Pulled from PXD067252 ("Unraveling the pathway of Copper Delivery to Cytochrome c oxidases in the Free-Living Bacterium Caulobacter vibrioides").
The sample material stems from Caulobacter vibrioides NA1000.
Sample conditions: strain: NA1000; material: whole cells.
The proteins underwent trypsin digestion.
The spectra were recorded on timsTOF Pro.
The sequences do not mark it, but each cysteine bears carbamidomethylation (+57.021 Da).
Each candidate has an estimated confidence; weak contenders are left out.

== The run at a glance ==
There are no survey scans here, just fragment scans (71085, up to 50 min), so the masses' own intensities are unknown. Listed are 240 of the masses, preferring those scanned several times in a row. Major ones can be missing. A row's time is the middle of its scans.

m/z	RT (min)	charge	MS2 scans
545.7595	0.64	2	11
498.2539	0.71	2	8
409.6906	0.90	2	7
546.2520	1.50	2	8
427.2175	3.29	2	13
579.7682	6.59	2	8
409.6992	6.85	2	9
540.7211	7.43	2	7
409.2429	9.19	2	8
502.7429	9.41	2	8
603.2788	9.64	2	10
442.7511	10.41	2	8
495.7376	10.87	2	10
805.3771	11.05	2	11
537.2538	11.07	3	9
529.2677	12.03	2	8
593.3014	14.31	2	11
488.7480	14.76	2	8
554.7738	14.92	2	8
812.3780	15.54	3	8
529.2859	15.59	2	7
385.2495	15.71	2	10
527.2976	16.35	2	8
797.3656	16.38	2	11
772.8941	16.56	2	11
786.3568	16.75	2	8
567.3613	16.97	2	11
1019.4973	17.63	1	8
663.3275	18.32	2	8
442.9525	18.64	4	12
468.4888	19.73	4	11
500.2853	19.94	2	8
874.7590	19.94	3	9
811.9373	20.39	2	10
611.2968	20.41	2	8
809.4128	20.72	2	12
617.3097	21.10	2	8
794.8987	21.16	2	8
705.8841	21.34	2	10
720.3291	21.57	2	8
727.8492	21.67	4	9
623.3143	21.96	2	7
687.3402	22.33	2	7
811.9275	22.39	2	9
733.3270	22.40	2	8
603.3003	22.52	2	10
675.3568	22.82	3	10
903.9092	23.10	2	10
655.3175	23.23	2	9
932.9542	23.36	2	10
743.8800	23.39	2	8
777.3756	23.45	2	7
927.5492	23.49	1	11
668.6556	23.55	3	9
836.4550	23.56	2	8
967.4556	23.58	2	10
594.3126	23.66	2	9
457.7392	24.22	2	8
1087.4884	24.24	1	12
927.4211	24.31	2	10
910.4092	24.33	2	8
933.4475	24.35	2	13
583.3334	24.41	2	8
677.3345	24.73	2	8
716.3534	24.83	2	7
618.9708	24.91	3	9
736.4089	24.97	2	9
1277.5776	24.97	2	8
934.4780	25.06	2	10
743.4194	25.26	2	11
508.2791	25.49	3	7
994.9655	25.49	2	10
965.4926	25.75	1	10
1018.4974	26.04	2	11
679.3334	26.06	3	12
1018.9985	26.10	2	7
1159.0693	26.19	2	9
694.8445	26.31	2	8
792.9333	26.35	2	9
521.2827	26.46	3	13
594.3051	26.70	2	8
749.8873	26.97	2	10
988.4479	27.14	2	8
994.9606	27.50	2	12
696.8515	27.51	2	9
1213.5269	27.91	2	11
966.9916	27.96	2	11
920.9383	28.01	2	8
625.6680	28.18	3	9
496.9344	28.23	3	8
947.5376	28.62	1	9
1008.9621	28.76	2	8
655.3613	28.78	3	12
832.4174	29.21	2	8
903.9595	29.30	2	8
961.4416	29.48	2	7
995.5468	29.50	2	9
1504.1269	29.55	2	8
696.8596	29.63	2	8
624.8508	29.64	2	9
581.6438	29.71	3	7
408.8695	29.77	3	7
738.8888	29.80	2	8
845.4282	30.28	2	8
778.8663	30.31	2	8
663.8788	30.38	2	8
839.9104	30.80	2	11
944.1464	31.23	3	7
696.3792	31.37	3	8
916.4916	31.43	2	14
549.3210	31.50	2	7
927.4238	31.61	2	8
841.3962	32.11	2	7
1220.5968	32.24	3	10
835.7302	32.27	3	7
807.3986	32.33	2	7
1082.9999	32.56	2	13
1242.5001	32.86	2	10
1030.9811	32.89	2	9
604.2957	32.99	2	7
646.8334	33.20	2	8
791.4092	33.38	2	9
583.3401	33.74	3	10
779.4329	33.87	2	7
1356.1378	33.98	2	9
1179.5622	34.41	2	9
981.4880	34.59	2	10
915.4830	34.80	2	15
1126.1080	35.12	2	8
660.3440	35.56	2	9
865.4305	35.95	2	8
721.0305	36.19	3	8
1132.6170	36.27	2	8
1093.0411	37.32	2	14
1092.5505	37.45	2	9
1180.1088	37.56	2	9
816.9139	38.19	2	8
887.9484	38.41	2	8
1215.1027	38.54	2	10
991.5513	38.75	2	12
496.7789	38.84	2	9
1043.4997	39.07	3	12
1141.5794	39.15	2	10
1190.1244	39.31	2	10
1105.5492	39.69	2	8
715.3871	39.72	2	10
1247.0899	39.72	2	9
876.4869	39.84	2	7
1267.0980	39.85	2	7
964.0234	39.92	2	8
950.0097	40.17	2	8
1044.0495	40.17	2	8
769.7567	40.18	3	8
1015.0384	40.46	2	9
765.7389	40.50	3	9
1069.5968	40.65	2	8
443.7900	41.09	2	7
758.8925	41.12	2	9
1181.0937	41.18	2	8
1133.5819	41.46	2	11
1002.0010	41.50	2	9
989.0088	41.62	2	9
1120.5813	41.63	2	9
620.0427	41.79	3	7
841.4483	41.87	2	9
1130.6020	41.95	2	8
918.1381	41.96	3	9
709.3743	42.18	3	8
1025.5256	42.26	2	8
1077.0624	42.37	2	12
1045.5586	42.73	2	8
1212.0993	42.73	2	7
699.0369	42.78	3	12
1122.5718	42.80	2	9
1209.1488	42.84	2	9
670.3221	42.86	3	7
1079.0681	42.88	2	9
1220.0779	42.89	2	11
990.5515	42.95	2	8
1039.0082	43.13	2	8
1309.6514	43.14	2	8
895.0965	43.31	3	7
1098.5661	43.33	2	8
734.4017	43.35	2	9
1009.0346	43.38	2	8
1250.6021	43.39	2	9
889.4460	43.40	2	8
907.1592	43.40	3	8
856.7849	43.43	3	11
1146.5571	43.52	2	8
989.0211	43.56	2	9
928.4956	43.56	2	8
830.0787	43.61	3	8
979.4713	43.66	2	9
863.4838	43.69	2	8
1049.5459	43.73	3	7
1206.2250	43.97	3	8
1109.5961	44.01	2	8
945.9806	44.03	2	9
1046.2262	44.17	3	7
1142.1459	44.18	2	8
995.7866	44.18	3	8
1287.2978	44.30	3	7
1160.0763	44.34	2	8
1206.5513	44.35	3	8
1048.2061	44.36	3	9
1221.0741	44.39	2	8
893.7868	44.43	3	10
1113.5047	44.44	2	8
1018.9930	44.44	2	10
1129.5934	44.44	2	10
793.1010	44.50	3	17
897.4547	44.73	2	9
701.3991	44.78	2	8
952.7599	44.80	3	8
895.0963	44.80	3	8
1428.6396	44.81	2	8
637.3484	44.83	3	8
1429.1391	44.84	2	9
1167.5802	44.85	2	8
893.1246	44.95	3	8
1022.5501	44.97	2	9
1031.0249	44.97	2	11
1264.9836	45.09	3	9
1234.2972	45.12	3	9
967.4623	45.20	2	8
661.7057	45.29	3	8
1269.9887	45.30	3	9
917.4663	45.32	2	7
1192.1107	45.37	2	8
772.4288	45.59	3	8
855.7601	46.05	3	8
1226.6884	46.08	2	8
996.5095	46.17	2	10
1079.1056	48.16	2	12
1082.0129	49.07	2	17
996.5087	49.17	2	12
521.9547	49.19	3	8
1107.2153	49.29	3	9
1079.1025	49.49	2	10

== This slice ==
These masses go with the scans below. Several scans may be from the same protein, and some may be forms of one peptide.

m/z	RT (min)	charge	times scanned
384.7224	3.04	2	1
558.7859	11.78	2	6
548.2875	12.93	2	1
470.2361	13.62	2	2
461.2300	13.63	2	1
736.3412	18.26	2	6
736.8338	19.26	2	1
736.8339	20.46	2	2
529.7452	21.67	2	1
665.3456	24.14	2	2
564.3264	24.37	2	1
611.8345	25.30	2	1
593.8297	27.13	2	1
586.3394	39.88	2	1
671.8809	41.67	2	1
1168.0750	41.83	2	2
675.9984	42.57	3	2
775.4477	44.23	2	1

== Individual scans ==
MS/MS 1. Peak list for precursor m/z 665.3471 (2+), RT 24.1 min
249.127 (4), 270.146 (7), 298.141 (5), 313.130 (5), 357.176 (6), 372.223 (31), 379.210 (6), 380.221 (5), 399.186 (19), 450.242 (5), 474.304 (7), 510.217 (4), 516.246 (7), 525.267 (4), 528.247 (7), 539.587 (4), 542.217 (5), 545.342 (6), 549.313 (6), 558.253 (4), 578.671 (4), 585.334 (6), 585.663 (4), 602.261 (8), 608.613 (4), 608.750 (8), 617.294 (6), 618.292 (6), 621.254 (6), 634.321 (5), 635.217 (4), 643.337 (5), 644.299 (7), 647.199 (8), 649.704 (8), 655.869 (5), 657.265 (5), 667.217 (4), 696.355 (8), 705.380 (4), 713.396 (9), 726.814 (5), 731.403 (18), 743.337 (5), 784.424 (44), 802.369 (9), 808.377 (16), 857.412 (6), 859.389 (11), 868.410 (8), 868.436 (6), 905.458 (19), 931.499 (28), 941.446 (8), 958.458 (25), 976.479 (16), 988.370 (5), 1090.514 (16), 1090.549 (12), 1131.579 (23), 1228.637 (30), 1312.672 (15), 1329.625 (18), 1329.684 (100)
What each peak is: 270.15 = b3+, 298.14 = internal-PAE, 372.22 = y3+, 399.19 = b4+, 516.25 = internal-PAEFA, 528.25 = b5-H2O+, 585.33 = y6+, 617.29 = b6+, 644.30 = internal-PAEFAQ, 696.36 = y7-NH3+, 713.40 = y7+, 784.42 = y8+, 802.37 = b8+, 859.39 = b9+, 931.50 = y9+, 941.45 = b10-NH3+, 958.46 = b10+, 1131.58 = y11+, 1228.64 = y12+, 1329.68 = precursor+
Hits:
  TPAEFAQGGVPQK (99%)
Source protein: Error-prone DNA polymerase (dnaE2, B8H427)

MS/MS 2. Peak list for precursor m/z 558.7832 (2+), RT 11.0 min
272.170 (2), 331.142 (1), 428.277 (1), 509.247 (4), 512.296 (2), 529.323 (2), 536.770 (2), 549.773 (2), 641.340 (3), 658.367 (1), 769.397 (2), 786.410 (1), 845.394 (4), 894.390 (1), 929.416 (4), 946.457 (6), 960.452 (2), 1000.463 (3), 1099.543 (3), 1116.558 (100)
What each peak is: 272.17 = y2+, 331.14 = b3+, 428.28 = y3+, 509.25 = y8++, 512.30 = y4-NH3+, 529.32 = y4+, 549.77 = precursor-H2O++, 641.34 = y5-NH3+, 658.37 = y5+, 769.40 = y6-NH3+, 786.41 = y6+, 845.39 = b7+, 929.42 = y7-NH3+, 946.46 = y7+, 1000.46 = y8-NH3+, 1116.56 = precursor+
Hits:
  VACQETRPR (99%)
Source protein: Error-prone DNA polymerase (dnaE2, B8H427)

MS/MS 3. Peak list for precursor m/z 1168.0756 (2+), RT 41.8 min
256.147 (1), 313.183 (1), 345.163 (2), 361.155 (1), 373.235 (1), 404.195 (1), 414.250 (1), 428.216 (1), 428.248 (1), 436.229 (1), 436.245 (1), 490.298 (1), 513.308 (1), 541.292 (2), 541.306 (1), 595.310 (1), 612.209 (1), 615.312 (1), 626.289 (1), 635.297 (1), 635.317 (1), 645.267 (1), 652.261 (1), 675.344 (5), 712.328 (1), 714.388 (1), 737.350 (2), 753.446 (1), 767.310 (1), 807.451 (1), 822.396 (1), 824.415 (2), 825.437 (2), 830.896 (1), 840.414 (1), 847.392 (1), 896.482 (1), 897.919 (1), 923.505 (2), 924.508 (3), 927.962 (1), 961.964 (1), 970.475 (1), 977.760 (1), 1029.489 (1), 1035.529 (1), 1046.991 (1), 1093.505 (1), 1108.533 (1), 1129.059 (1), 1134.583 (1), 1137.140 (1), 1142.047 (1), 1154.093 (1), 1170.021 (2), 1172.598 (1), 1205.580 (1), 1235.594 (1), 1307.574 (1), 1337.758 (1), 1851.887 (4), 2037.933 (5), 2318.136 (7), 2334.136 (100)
What each peak is: 436.23 = y4+, 541.29 = b6+, 635.32 = y6+, 822.40 = y8-NH3+, 824.42 = b8+, 897.92 = y17++, 923.51 = b9+, 961.96 = y19++, 1108.53 = y11-H2O+, 1851.89 = y18+, 2037.93 = y20+
Hits:
  AILDAGPWVDGNVTSGFQAAM(+15.99)AK (90%)
Source protein: PKHD-type hydroxylase CC_0027 (CC_0027, Q9AC39)

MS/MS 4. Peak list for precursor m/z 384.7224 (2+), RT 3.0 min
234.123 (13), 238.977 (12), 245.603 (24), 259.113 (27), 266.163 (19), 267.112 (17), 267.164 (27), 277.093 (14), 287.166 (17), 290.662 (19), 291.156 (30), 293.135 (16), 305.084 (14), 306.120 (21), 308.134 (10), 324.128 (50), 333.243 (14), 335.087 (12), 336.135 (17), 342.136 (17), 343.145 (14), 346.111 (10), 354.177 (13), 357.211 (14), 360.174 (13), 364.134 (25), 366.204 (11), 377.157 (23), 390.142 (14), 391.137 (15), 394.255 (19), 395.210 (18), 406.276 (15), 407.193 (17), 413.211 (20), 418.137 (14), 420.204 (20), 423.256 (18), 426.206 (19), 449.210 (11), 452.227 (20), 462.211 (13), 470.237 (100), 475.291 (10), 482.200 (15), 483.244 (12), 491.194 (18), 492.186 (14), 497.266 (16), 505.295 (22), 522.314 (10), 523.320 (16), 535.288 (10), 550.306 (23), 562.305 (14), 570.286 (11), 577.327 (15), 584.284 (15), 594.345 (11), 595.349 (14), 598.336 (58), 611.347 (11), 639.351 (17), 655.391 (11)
What each peak is: 266.16 = y2-H2O+, 290.66 = y5-H2O++, 291.16 = y5-NH3++, 306.12 = internal-GEH-H2O, 324.13 = internal-GEH, 395.21 = y3-H2O+, 413.21 = y3+, 452.23 = y4-H2O+, 470.24 = y4+, 598.34 = y5+
Hits:
  GLKGEHK (90%)
Source protein: Error-prone DNA polymerase (dnaE2, B8H427)

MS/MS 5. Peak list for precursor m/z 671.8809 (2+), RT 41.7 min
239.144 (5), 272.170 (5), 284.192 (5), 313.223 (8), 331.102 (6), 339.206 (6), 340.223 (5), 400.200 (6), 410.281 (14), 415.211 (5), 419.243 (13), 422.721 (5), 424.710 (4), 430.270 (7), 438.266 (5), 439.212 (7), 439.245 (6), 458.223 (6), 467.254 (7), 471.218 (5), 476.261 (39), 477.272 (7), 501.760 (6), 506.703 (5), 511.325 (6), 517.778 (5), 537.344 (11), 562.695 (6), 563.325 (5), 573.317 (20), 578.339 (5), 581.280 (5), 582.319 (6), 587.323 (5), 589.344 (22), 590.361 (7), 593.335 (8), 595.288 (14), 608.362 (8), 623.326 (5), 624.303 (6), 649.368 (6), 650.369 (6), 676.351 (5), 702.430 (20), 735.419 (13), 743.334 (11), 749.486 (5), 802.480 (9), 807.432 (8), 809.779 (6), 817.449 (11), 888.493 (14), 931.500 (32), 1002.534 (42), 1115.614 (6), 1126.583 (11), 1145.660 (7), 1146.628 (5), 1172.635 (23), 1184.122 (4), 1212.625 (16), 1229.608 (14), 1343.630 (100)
What each peak is: 272.17 = y2+, 419.24 = y3+, 476.26 = y4+, 589.34 = y5+, 624.30 = b7-NH3+, 702.43 = y6+, 817.45 = y7+, 931.50 = y8+, 1002.53 = y9+, 1115.61 = y10+, 1172.64 = y11+
Hits:
  AVGLANDLIGFPR (99%)
Source protein: Error-prone DNA polymerase (dnaE2, B8H427)

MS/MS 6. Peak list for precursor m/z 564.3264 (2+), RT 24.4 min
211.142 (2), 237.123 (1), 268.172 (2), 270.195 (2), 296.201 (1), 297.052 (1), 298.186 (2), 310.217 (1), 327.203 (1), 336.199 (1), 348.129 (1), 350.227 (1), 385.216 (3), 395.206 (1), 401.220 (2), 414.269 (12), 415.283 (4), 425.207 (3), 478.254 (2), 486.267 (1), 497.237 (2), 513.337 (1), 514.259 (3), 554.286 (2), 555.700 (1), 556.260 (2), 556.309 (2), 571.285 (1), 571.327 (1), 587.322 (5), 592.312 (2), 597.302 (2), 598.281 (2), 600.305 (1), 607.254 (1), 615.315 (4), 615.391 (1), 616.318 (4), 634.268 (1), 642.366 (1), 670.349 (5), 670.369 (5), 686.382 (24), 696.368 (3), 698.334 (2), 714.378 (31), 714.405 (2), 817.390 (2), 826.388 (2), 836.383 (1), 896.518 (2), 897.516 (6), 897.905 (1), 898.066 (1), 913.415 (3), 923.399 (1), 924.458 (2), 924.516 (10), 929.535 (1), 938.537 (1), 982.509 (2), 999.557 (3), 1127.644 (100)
What each peak is: 270.20 = b2+, 385.22 = b3+, 414.27 = y4+, 486.27 = y9++, 497.24 = b4-NH3+, 513.34 = y5+, 514.26 = b4+, 597.30 = b5-H2O+, 598.28 = b5-NH3+, 615.32 = b5+, 686.38 = a6+, 696.37 = b6-H2O+, 714.38 = b6+, 896.52 = a8+, 924.52 = b8+, 1127.64 = precursor+
Hits:
  RLDETVPIGK (99%)
Source protein: Error-prone DNA polymerase (dnaE2, B8H427)

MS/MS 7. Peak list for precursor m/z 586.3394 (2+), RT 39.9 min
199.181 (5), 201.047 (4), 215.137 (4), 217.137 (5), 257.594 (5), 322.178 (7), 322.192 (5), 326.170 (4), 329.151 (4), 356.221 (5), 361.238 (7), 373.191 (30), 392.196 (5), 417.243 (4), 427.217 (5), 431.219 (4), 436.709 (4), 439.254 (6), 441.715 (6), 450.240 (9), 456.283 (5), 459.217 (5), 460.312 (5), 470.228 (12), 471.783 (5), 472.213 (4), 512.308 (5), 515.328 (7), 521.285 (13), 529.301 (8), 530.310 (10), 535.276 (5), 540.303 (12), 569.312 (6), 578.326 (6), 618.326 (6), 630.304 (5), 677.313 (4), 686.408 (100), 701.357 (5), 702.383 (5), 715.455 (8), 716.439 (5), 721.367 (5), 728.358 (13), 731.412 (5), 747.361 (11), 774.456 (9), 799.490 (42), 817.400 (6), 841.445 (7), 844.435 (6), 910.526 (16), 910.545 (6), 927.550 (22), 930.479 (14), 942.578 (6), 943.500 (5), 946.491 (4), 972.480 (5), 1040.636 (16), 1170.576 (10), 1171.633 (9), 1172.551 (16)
What each peak is: 215.14 = internal-LT, 217.14 = a2+, 326.17 = internal-PEV, 361.24 = y3+, 373.19 = b3+, 439.25 = internal-IPEV, 460.31 = y4+, 512.31 = y9-NH3++, 540.30 = internal-PEVLT, 686.41 = y6+, 799.49 = y7+, 910.53 = y8-NH3+, 927.55 = y8+, 1040.64 = y9+
Hits:
  MLQIPEVLTK (99%)
Source protein: PKHD-type hydroxylase CC_0027 (CC_0027, Q9AC39)

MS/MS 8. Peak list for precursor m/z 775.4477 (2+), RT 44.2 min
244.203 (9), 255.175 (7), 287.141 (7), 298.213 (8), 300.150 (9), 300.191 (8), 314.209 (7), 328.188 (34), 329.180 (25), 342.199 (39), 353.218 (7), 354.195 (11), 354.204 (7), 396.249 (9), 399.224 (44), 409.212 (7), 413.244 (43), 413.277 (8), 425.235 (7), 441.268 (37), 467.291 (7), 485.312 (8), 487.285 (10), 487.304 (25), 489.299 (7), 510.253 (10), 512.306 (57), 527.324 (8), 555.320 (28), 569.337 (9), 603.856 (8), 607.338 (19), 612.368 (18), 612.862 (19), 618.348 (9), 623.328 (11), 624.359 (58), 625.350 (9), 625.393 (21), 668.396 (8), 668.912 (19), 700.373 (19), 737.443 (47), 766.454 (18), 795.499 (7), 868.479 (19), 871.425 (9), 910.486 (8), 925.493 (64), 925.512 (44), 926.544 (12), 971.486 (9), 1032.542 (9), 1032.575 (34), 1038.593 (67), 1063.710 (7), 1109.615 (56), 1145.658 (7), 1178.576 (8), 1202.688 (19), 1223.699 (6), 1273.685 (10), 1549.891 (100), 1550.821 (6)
What each peak is: 298.21 = internal-ILA, 300.19 = a3+, 328.19 = b3+, 413.24 = internal-DILA, 413.28 = a4+, 441.27 = b4+, 487.30 = y4+, 512.31 = b5+, 555.32 = y10++, 607.34 = y5-NH3+, 624.36 = y5+, 625.39 = b6+, 668.40 = y12++, 737.44 = y6+, 766.45 = precursor-H2O++, 868.48 = y7+, 925.51 = y8+, 926.54 = b9+, 1038.59 = y9+, 1109.62 = y10+, 1549.89 = precursor+
Hits:
  VDILALGMLHAIQR (99%)
Source protein: Error-prone DNA polymerase (dnaE2, B8H427)

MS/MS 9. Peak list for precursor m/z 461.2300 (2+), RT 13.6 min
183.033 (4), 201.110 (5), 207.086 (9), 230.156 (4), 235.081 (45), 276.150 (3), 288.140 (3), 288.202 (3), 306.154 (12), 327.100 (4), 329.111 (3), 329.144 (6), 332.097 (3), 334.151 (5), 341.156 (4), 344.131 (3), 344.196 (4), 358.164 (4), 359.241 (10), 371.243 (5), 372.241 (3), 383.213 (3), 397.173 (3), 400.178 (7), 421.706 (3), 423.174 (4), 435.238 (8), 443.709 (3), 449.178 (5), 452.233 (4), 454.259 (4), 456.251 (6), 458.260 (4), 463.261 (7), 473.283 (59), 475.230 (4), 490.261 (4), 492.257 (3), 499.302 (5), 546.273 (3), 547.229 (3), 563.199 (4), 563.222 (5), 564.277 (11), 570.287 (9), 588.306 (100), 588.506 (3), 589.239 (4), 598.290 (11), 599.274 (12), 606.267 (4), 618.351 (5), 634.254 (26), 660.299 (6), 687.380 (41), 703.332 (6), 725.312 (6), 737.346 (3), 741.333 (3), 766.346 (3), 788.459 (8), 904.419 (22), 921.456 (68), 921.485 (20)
What each peak is: 207.09 = a2+, 235.08 = b2+, 288.20 = y2+, 306.15 = a3+, 329.14 = internal-VDN, 334.15 = b3+, 344.20 = y6++, 359.24 = y3+, 449.18 = b4+, 452.23 = precursor-H2O++, 456.25 = y4-NH3+, 473.28 = y4+, 563.22 = b5+, 588.31 = y5+, 606.27 = a6+, 634.25 = b6+, 687.38 = y6+, 921.46 = precursor+
Hits:
  D(-18.01)HVDNAIR (90%)
Source protein: PKHD-type hydroxylase CC_0027 (CC_0027, Q9AC39)

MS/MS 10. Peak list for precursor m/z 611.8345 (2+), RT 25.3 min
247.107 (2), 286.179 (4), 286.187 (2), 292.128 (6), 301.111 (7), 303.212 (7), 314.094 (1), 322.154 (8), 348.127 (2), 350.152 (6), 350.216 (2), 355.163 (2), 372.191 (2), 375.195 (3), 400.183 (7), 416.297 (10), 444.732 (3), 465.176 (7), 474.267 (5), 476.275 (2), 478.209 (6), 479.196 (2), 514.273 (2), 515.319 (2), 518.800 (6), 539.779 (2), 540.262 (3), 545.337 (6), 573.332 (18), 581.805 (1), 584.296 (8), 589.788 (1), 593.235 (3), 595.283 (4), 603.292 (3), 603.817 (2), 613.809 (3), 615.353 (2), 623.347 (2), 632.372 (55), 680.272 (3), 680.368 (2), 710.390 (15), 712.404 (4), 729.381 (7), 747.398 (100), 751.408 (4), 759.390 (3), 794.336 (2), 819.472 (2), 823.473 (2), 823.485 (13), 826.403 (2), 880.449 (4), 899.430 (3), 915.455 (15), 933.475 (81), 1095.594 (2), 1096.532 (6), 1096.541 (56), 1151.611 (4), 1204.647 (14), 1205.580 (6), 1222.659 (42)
What each peak is: 301.11 = b3+, 375.20 = y3+, 400.18 = b4+, 474.27 = y4+, 518.80 = y9++, 573.33 = y5+, 710.39 = y6+, 823.47 = y7+, 1151.61 = y10+
Hits:
  ADNVIHVVAER (90%)
Source protein: Error-prone DNA polymerase (dnaE2, B8H427)
Another precursor seems to contribute: GAYWDSEIKR (2+), giving 292.13 = b3+, 303.21 = y2+, 416.30 = y3+, 478.21 = b4+, 545.34 = y4+, 593.24 = b5+, 632.37 = y5+, 747.40 = y6+, 933.48 = y7+, 1096.53 = y8+

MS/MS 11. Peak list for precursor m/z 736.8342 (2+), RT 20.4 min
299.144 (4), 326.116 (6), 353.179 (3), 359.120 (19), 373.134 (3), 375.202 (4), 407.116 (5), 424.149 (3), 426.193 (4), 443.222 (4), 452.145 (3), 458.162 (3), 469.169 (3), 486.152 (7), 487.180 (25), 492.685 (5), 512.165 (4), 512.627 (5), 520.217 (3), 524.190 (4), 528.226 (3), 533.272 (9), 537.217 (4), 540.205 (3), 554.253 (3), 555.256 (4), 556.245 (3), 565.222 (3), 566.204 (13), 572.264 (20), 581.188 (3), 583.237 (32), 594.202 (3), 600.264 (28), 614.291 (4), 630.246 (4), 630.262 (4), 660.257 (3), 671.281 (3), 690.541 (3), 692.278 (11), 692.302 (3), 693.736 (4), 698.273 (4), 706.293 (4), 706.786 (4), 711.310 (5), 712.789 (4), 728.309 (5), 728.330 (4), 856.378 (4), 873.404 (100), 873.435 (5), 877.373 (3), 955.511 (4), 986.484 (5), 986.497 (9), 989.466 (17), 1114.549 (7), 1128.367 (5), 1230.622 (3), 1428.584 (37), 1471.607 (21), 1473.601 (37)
What each peak is: 359.12 = b3+, 373.13 = internal-N(+0.98)EQ, 375.20 = y3+, 469.17 = b4-H2O+, 487.18 = b4+, 533.27 = y5+, 572.26 = a5+, 583.24 = b5-NH3+, 600.26 = b5+, 728.33 = precursor-NH3++, 856.38 = y8-NH3+, 873.40 = y8+, 986.48 = y9+, 1114.55 = y10+
Hits:
  NN(+0.98)EQLPQDSAEAR (55%)
  N(+0.98)NEQLPQDSAEAR (30%)
  none of these (15%)
Source protein: PKHD-type hydroxylase CC_0027 (CC_0027, Q9AC39)

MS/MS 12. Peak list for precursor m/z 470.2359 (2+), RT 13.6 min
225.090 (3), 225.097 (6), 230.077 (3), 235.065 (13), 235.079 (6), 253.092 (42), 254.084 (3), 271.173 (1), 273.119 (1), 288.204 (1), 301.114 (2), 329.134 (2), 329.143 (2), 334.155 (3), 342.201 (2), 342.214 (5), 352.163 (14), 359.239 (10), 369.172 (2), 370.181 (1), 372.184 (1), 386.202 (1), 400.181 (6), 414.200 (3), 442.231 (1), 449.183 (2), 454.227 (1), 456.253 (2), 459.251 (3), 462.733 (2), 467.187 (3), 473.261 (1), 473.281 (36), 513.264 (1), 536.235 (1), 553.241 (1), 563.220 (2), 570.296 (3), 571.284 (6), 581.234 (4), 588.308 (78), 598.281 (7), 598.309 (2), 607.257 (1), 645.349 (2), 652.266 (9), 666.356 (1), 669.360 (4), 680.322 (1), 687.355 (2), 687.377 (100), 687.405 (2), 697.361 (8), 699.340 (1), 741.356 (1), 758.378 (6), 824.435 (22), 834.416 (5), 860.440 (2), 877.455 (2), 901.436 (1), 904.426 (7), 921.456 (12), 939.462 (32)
Against scan 9, this peptide measures about 18.01 Da heavier. Shared peaks include that scan's y2+, y3+, y4+, y5+ and y6+. Moved by the same mass: scan 9's b2+ to 253.09, b3+ to 352.16, b4+ to 467.19, b5+ to 581.23, b6+ to 652.27.
What each peak is: 225.09 = b4-H2O++, 225.10 = a2+, 230.08 = internal-DN, 235.08 = b2-H2O+, 253.09 = b2+, 271.17 = y2-NH3+, 288.20 = y2+, 301.11 = internal-DNA, 329.14 = internal-VDN, 342.21 = y3-NH3+, 352.16 = b3+, 359.24 = y3+, 400.18 = internal-VDNA, 414.20 = internal-DNAI, 456.25 = y4-NH3+, 467.19 = b4+, 473.28 = y4+, 563.22 = b5-H2O+, 570.30 = y5-H2O+, 571.28 = y5-NH3+, 581.23 = b5+, 588.31 = y5+, 652.27 = b6+, 669.36 = y6-H2O+, 687.38 = y6+, 824.44 = y7+, 939.46 = precursor+
Hits:
  DHVDNAIR (99%)
Source protein: PKHD-type hydroxylase CC_0027 (CC_0027, Q9AC39)

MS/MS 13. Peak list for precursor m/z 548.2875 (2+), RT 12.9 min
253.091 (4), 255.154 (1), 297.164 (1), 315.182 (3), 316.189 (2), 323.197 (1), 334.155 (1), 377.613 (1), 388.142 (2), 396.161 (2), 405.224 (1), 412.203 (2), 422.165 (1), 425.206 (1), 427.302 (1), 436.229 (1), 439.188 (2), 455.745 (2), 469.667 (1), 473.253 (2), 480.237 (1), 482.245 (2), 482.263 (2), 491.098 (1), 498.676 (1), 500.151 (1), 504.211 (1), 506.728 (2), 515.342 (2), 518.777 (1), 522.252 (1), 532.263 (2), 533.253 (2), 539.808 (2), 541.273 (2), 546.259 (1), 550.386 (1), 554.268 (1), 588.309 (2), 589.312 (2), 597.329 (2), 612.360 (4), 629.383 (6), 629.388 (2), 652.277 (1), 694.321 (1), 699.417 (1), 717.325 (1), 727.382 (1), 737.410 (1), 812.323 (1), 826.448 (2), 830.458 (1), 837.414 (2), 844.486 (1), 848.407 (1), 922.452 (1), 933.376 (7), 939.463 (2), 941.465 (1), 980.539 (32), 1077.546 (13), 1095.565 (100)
Against scan 12, the neutral mass is about 156.10 Da heavier. The peaks in common include scan 12's b2+ and b6+. Shifted by that mass: scan 12's y3+ to 515.34 (y4+ here), y4+ to 629.38 (y5+ here), y7+ to 980.54 (y8+ here).
What each peak is: 253.09 = b2+, 334.16 = b3-H2O+, 482.26 = y8-NH3++, 515.34 = y4+, 612.36 = y5-NH3+, 629.38 = y5+, 652.28 = b6+, 727.38 = y6-NH3+, 826.45 = y7-NH3+, 980.54 = y8+, 1095.57 = precursor+
Hits:
  DHVDNAIRR (99%)
Source protein: PKHD-type hydroxylase CC_0027 (CC_0027, Q9AC39)

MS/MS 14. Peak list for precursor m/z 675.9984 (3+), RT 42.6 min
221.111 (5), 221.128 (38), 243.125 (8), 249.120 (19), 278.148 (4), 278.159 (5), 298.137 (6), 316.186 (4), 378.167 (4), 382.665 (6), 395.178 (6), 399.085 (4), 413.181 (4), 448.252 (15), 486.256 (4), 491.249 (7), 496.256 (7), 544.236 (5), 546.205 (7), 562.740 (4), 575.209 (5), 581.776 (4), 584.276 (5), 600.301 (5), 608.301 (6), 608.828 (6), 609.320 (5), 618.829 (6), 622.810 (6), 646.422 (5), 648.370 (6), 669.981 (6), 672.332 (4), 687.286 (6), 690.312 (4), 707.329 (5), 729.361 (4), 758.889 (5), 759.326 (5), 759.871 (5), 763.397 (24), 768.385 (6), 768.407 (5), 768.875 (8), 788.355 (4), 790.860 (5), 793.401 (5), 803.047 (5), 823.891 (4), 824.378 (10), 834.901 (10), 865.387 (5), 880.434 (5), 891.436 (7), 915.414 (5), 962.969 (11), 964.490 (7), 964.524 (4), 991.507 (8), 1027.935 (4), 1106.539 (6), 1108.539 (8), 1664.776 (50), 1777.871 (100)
What each peak is: 221.13 = a2+, 249.12 = b2+, 278.15 = y2+, 448.25 = y4+, 491.25 = b4+, 496.26 = y9++, 544.24 = internal-IEWD, 648.37 = y6+, 669.98 = precursor-H2O+++, 763.40 = y7+, 823.89 = y14-H2O++, 824.38 = y14-NH3++, 880.43 = y15-H2O++, 962.97 = y16++, 991.51 = y9+, 1106.54 = y10+, 1664.78 = y14+, 1777.87 = y15+
Hits:
  TFIEWDKDDIDSLGLMK (99%)
Source protein: Error-prone DNA polymerase (dnaE2, B8H427)

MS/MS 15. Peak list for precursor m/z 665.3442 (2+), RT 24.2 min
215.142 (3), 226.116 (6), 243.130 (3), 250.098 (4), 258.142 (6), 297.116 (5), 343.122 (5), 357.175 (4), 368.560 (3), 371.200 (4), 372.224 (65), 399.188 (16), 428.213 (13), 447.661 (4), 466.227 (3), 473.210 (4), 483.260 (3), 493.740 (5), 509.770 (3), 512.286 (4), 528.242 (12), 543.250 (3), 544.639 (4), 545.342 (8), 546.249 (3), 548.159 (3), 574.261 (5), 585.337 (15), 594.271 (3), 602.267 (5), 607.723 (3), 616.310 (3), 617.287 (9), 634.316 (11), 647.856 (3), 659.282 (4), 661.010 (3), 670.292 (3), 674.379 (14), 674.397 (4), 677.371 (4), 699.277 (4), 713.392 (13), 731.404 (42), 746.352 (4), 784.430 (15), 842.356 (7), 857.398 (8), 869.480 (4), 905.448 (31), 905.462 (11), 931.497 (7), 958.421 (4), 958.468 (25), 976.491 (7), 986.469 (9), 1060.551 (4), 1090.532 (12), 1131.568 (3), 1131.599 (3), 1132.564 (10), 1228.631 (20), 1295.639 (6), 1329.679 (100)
Same precursor as scan 1 and at about the same time. Recurring here: scan 1's b10+, y3+, y6+, y7+, y8+, y9+, y11+ and y12+.
What each peak is: 258.14 = y2-NH3+, 372.22 = y3+, 399.19 = b4+, 528.24 = b5-H2O+, 546.25 = b5+, 585.34 = y6+, 617.29 = b6+, 713.39 = y7+, 784.43 = y8+, 842.36 = b9-NH3+, 931.50 = y9+, 958.47 = b10+, 1060.55 = y10+, 1131.57 = y11+, 1228.63 = y12+, 1329.68 = precursor+
Hits:
  TPAEFAQGGVPQK (99%)
Source protein: Error-prone DNA polymerase (dnaE2, B8H427)

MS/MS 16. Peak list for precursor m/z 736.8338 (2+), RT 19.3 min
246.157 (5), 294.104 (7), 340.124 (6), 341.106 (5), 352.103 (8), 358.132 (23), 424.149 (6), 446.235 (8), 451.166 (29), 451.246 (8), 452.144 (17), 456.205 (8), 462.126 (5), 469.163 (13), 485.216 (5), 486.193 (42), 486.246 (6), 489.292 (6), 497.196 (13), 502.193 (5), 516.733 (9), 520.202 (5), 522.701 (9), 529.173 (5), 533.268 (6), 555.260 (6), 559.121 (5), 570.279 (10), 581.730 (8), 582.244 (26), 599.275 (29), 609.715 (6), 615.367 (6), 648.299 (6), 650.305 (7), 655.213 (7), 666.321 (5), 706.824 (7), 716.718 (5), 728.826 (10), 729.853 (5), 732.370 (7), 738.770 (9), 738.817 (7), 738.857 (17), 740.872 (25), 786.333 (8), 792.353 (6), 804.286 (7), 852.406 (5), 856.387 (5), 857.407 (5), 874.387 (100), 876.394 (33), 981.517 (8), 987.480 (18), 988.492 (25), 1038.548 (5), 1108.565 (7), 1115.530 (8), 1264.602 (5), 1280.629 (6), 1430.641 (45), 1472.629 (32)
What each peak is: 246.16 = y2+, 340.12 = b3-H2O+, 341.11 = b3-NH3+, 358.13 = b3+, 446.24 = y4+, 469.16 = b4-NH3+, 486.19 = b4+, 533.27 = y5+, 582.24 = b5-NH3+, 599.28 = b5+, 648.30 = y6+, 856.39 = y8-H2O+, 874.39 = y8+, 987.48 = y9+, 1115.53 = y10+
Hits:
  NNEQLPQ(+0.98)DSAEAR (98%)
Source protein: PKHD-type hydroxylase CC_0027 (CC_0027, Q9AC39)

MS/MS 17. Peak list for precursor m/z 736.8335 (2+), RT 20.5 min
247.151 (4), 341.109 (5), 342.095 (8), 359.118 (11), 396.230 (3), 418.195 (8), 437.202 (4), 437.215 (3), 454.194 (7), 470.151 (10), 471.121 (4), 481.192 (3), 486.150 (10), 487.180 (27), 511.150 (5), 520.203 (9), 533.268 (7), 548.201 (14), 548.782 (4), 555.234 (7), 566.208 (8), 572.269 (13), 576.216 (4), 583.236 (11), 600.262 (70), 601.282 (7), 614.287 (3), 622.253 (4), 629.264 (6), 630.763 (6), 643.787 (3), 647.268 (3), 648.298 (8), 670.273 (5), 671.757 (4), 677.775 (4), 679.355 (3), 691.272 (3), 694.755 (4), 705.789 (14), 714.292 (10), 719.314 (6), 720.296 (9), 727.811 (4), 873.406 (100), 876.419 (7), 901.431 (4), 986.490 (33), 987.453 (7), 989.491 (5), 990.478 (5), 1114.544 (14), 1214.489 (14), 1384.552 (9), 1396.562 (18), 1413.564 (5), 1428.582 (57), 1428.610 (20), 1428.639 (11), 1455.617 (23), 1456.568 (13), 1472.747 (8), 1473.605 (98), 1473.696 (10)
What each peak is: 341.11 = b3-H2O+, 342.10 = b3-NH3+, 359.12 = b3+, 437.20 = y8++, 470.15 = b4-NH3+, 487.18 = b4+, 533.27 = y5+, 548.78 = y10-H2O++, 572.27 = a5+, 583.24 = b5-NH3+, 600.26 = b5+, 648.30 = y6+, 873.41 = y8+, 986.49 = y9+, 1114.54 = y10+
Hits:
  NN(+0.98)EQLPQDSAEAR (75%)
  N(+0.98)NEQLPQDSAEAR (10%)
  none of these (15%)
Source protein: PKHD-type hydroxylase CC_0027 (CC_0027, Q9AC39)

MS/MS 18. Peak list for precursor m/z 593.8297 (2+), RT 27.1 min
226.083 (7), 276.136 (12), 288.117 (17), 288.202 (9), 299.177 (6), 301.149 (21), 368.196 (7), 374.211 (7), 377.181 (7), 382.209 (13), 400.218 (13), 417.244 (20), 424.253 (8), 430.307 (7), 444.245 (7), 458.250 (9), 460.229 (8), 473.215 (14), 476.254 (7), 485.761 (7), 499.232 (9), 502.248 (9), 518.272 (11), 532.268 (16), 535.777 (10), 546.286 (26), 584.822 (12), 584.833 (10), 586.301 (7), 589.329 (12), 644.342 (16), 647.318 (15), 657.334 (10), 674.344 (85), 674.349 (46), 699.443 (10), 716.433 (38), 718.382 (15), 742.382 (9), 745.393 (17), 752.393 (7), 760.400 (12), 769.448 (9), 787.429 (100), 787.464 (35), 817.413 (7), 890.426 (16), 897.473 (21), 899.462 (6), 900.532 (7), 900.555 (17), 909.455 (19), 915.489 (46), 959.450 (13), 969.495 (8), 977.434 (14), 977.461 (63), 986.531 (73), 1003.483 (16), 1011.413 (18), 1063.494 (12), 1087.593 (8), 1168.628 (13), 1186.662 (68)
What each peak is: 288.20 = y2+, 301.15 = internal-TAQ, 382.21 = b4-H2O+, 400.22 = b4+, 417.24 = y3+, 458.25 = y7++, 535.78 = y9-NH3++, 546.29 = y4+, 584.82 = precursor-H2O++, 674.34 = y5+, 752.39 = b7-H2O+, 787.43 = y6+, 897.47 = y7-H2O+, 915.49 = y7+, 969.50 = y8-NH3+, 986.53 = y8+
Hits:
  VTAQIQEELR (90%)
Source protein: Error-prone DNA polymerase (dnaE2, B8H427)
Another precursor seems to contribute: ALNELEFSHK (2+), giving 518.27 = y4+, 647.32 = y5+, 760.40 = y6+, 817.41 = b7+, 1003.48 = y8+

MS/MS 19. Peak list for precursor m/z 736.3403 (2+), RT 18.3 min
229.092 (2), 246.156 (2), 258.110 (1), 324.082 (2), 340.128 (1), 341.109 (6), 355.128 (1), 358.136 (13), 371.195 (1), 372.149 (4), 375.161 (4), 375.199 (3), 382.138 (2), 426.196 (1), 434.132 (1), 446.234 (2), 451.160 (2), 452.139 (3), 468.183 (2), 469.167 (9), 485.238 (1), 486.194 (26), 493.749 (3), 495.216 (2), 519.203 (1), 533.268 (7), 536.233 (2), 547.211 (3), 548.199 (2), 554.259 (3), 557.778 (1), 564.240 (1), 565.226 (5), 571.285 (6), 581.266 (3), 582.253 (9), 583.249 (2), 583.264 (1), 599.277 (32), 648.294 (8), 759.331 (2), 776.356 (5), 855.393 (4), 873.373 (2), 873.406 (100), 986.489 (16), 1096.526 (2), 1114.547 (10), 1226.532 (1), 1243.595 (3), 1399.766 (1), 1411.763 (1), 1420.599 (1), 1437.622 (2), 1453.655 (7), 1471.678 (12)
Against scan 16, this peptide measures about 0.99 Da lighter. The peaks in common include scan 16's b3+, b4+, b5+, y2+, y4+, y5+ and y6+. Shifted by that mass: that scan's y8+ to 873.41, y9+ to 986.49, y10+ to 1114.55.
What each peak is: 229.09 = b2+, 246.16 = y2+, 258.11 = internal-EQ, 340.13 = b3-H2O+, 341.11 = b3-NH3+, 358.14 = b3+, 371.20 = internal-EQL, 372.15 = internal-NEQ, 375.20 = y3+, 446.23 = y4+, 468.18 = b4-H2O+, 469.17 = b4-NH3+, 485.24 = y9-NH3++, 486.19 = b4+, 493.75 = y9++, 533.27 = y5+, 557.78 = y10++, 571.29 = a5+, 581.27 = b5-H2O+, 582.25 = b5-NH3+, 599.28 = b5+, 648.29 = y6+, 759.33 = y7-NH3+, 776.36 = y7+, 855.39 = y8-H2O+, 873.41 = y8+, 986.49 = y9+, 1114.55 = y10+, 1226.53 = b11+, 1243.60 = y11+, 1471.68 = precursor+
Hits:
  NNEQLPQDSAEAR (99%)
Source protein: PKHD-type hydroxylase CC_0027 (CC_0027, Q9AC39)

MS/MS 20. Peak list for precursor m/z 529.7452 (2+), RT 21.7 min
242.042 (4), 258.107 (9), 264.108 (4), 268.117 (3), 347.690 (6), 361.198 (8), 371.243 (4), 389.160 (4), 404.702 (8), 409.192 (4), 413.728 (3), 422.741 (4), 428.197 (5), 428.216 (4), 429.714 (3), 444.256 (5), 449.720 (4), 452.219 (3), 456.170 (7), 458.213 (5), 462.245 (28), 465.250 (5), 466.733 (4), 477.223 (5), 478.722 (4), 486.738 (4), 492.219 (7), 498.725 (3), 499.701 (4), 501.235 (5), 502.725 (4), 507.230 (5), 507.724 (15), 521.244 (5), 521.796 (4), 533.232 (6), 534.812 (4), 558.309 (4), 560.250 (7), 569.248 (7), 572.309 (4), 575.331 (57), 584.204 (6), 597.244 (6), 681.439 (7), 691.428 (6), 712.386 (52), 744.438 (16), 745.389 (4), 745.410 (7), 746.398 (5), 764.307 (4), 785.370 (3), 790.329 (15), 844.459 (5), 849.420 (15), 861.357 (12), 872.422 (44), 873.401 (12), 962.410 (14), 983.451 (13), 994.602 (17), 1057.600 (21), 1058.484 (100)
What each peak is: 347.69 = y5-H2O++, 361.20 = y2+, 428.20 = y6-NH3++, 462.25 = y3+, 501.24 = y7++, 558.31 = y4-NH3+, 569.25 = a5+, 575.33 = y4+, 597.24 = b5+, 712.39 = y5+, 872.42 = y6+, 983.45 = y7-H2O+, 1058.48 = precursor+
Hits:
  GECHLTWR (99%)
Source protein: Error-prone DNA polymerase (dnaE2, B8H427)

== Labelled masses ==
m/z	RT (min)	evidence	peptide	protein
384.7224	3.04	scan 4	GLKGEHK	dnaE2
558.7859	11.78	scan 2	VACQETRPR	dnaE2
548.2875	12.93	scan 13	DHVDNAIRR	CC_0027
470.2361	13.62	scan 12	DHVDNAIR	CC_0027
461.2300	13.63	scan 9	D(-18.01)HVDNAIR	CC_0027
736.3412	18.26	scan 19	NNEQLPQDSAEAR	CC_0027
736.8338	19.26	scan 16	NNEQLPQ(+0.98)DSAEAR	CC_0027
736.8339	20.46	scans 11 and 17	NN(+0.98)EQLPQDSAEAR (site uncertain)	CC_0027
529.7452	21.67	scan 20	GECHLTWR	dnaE2
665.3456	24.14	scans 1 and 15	TPAEFAQGGVPQK	dnaE2
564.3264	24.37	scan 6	RLDETVPIGK	dnaE2
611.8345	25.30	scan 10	ADNVIHVVAER	dnaE2
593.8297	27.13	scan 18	VTAQIQEELR	dnaE2
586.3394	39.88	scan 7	MLQIPEVLTK	CC_0027
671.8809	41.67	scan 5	AVGLANDLIGFPR	dnaE2
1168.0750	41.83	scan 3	AILDAGPWVDGNVTSGFQAAM(+15.99)AK	CC_0027
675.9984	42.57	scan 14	TFIEWDKDDIDSLGLMK	dnaE2
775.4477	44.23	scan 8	VDILALGMLHAIQR	dnaE2

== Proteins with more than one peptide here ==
- Scans 1, 2, 4, 5, 6, 8, 10, 14, 15, 18 and 20: 10 peptides of Error-prone DNA polymerase (dnaE2, B8H427). These scans cover residues 106-113, 298-307, 467-479, 494-503, 510-540, 817-825, 858-870, 897-903 and 1036-1046 of its 1083 residues.
- Scans 3, 7, 9, 11, 12, 13, 16, 17 and 19: 5 peptides of PKHD-type hydroxylase CC_0027 (CC_0027, Q9AC39). These scans cover residues 2-11, 19-54 and 95-103 of its 227 residues.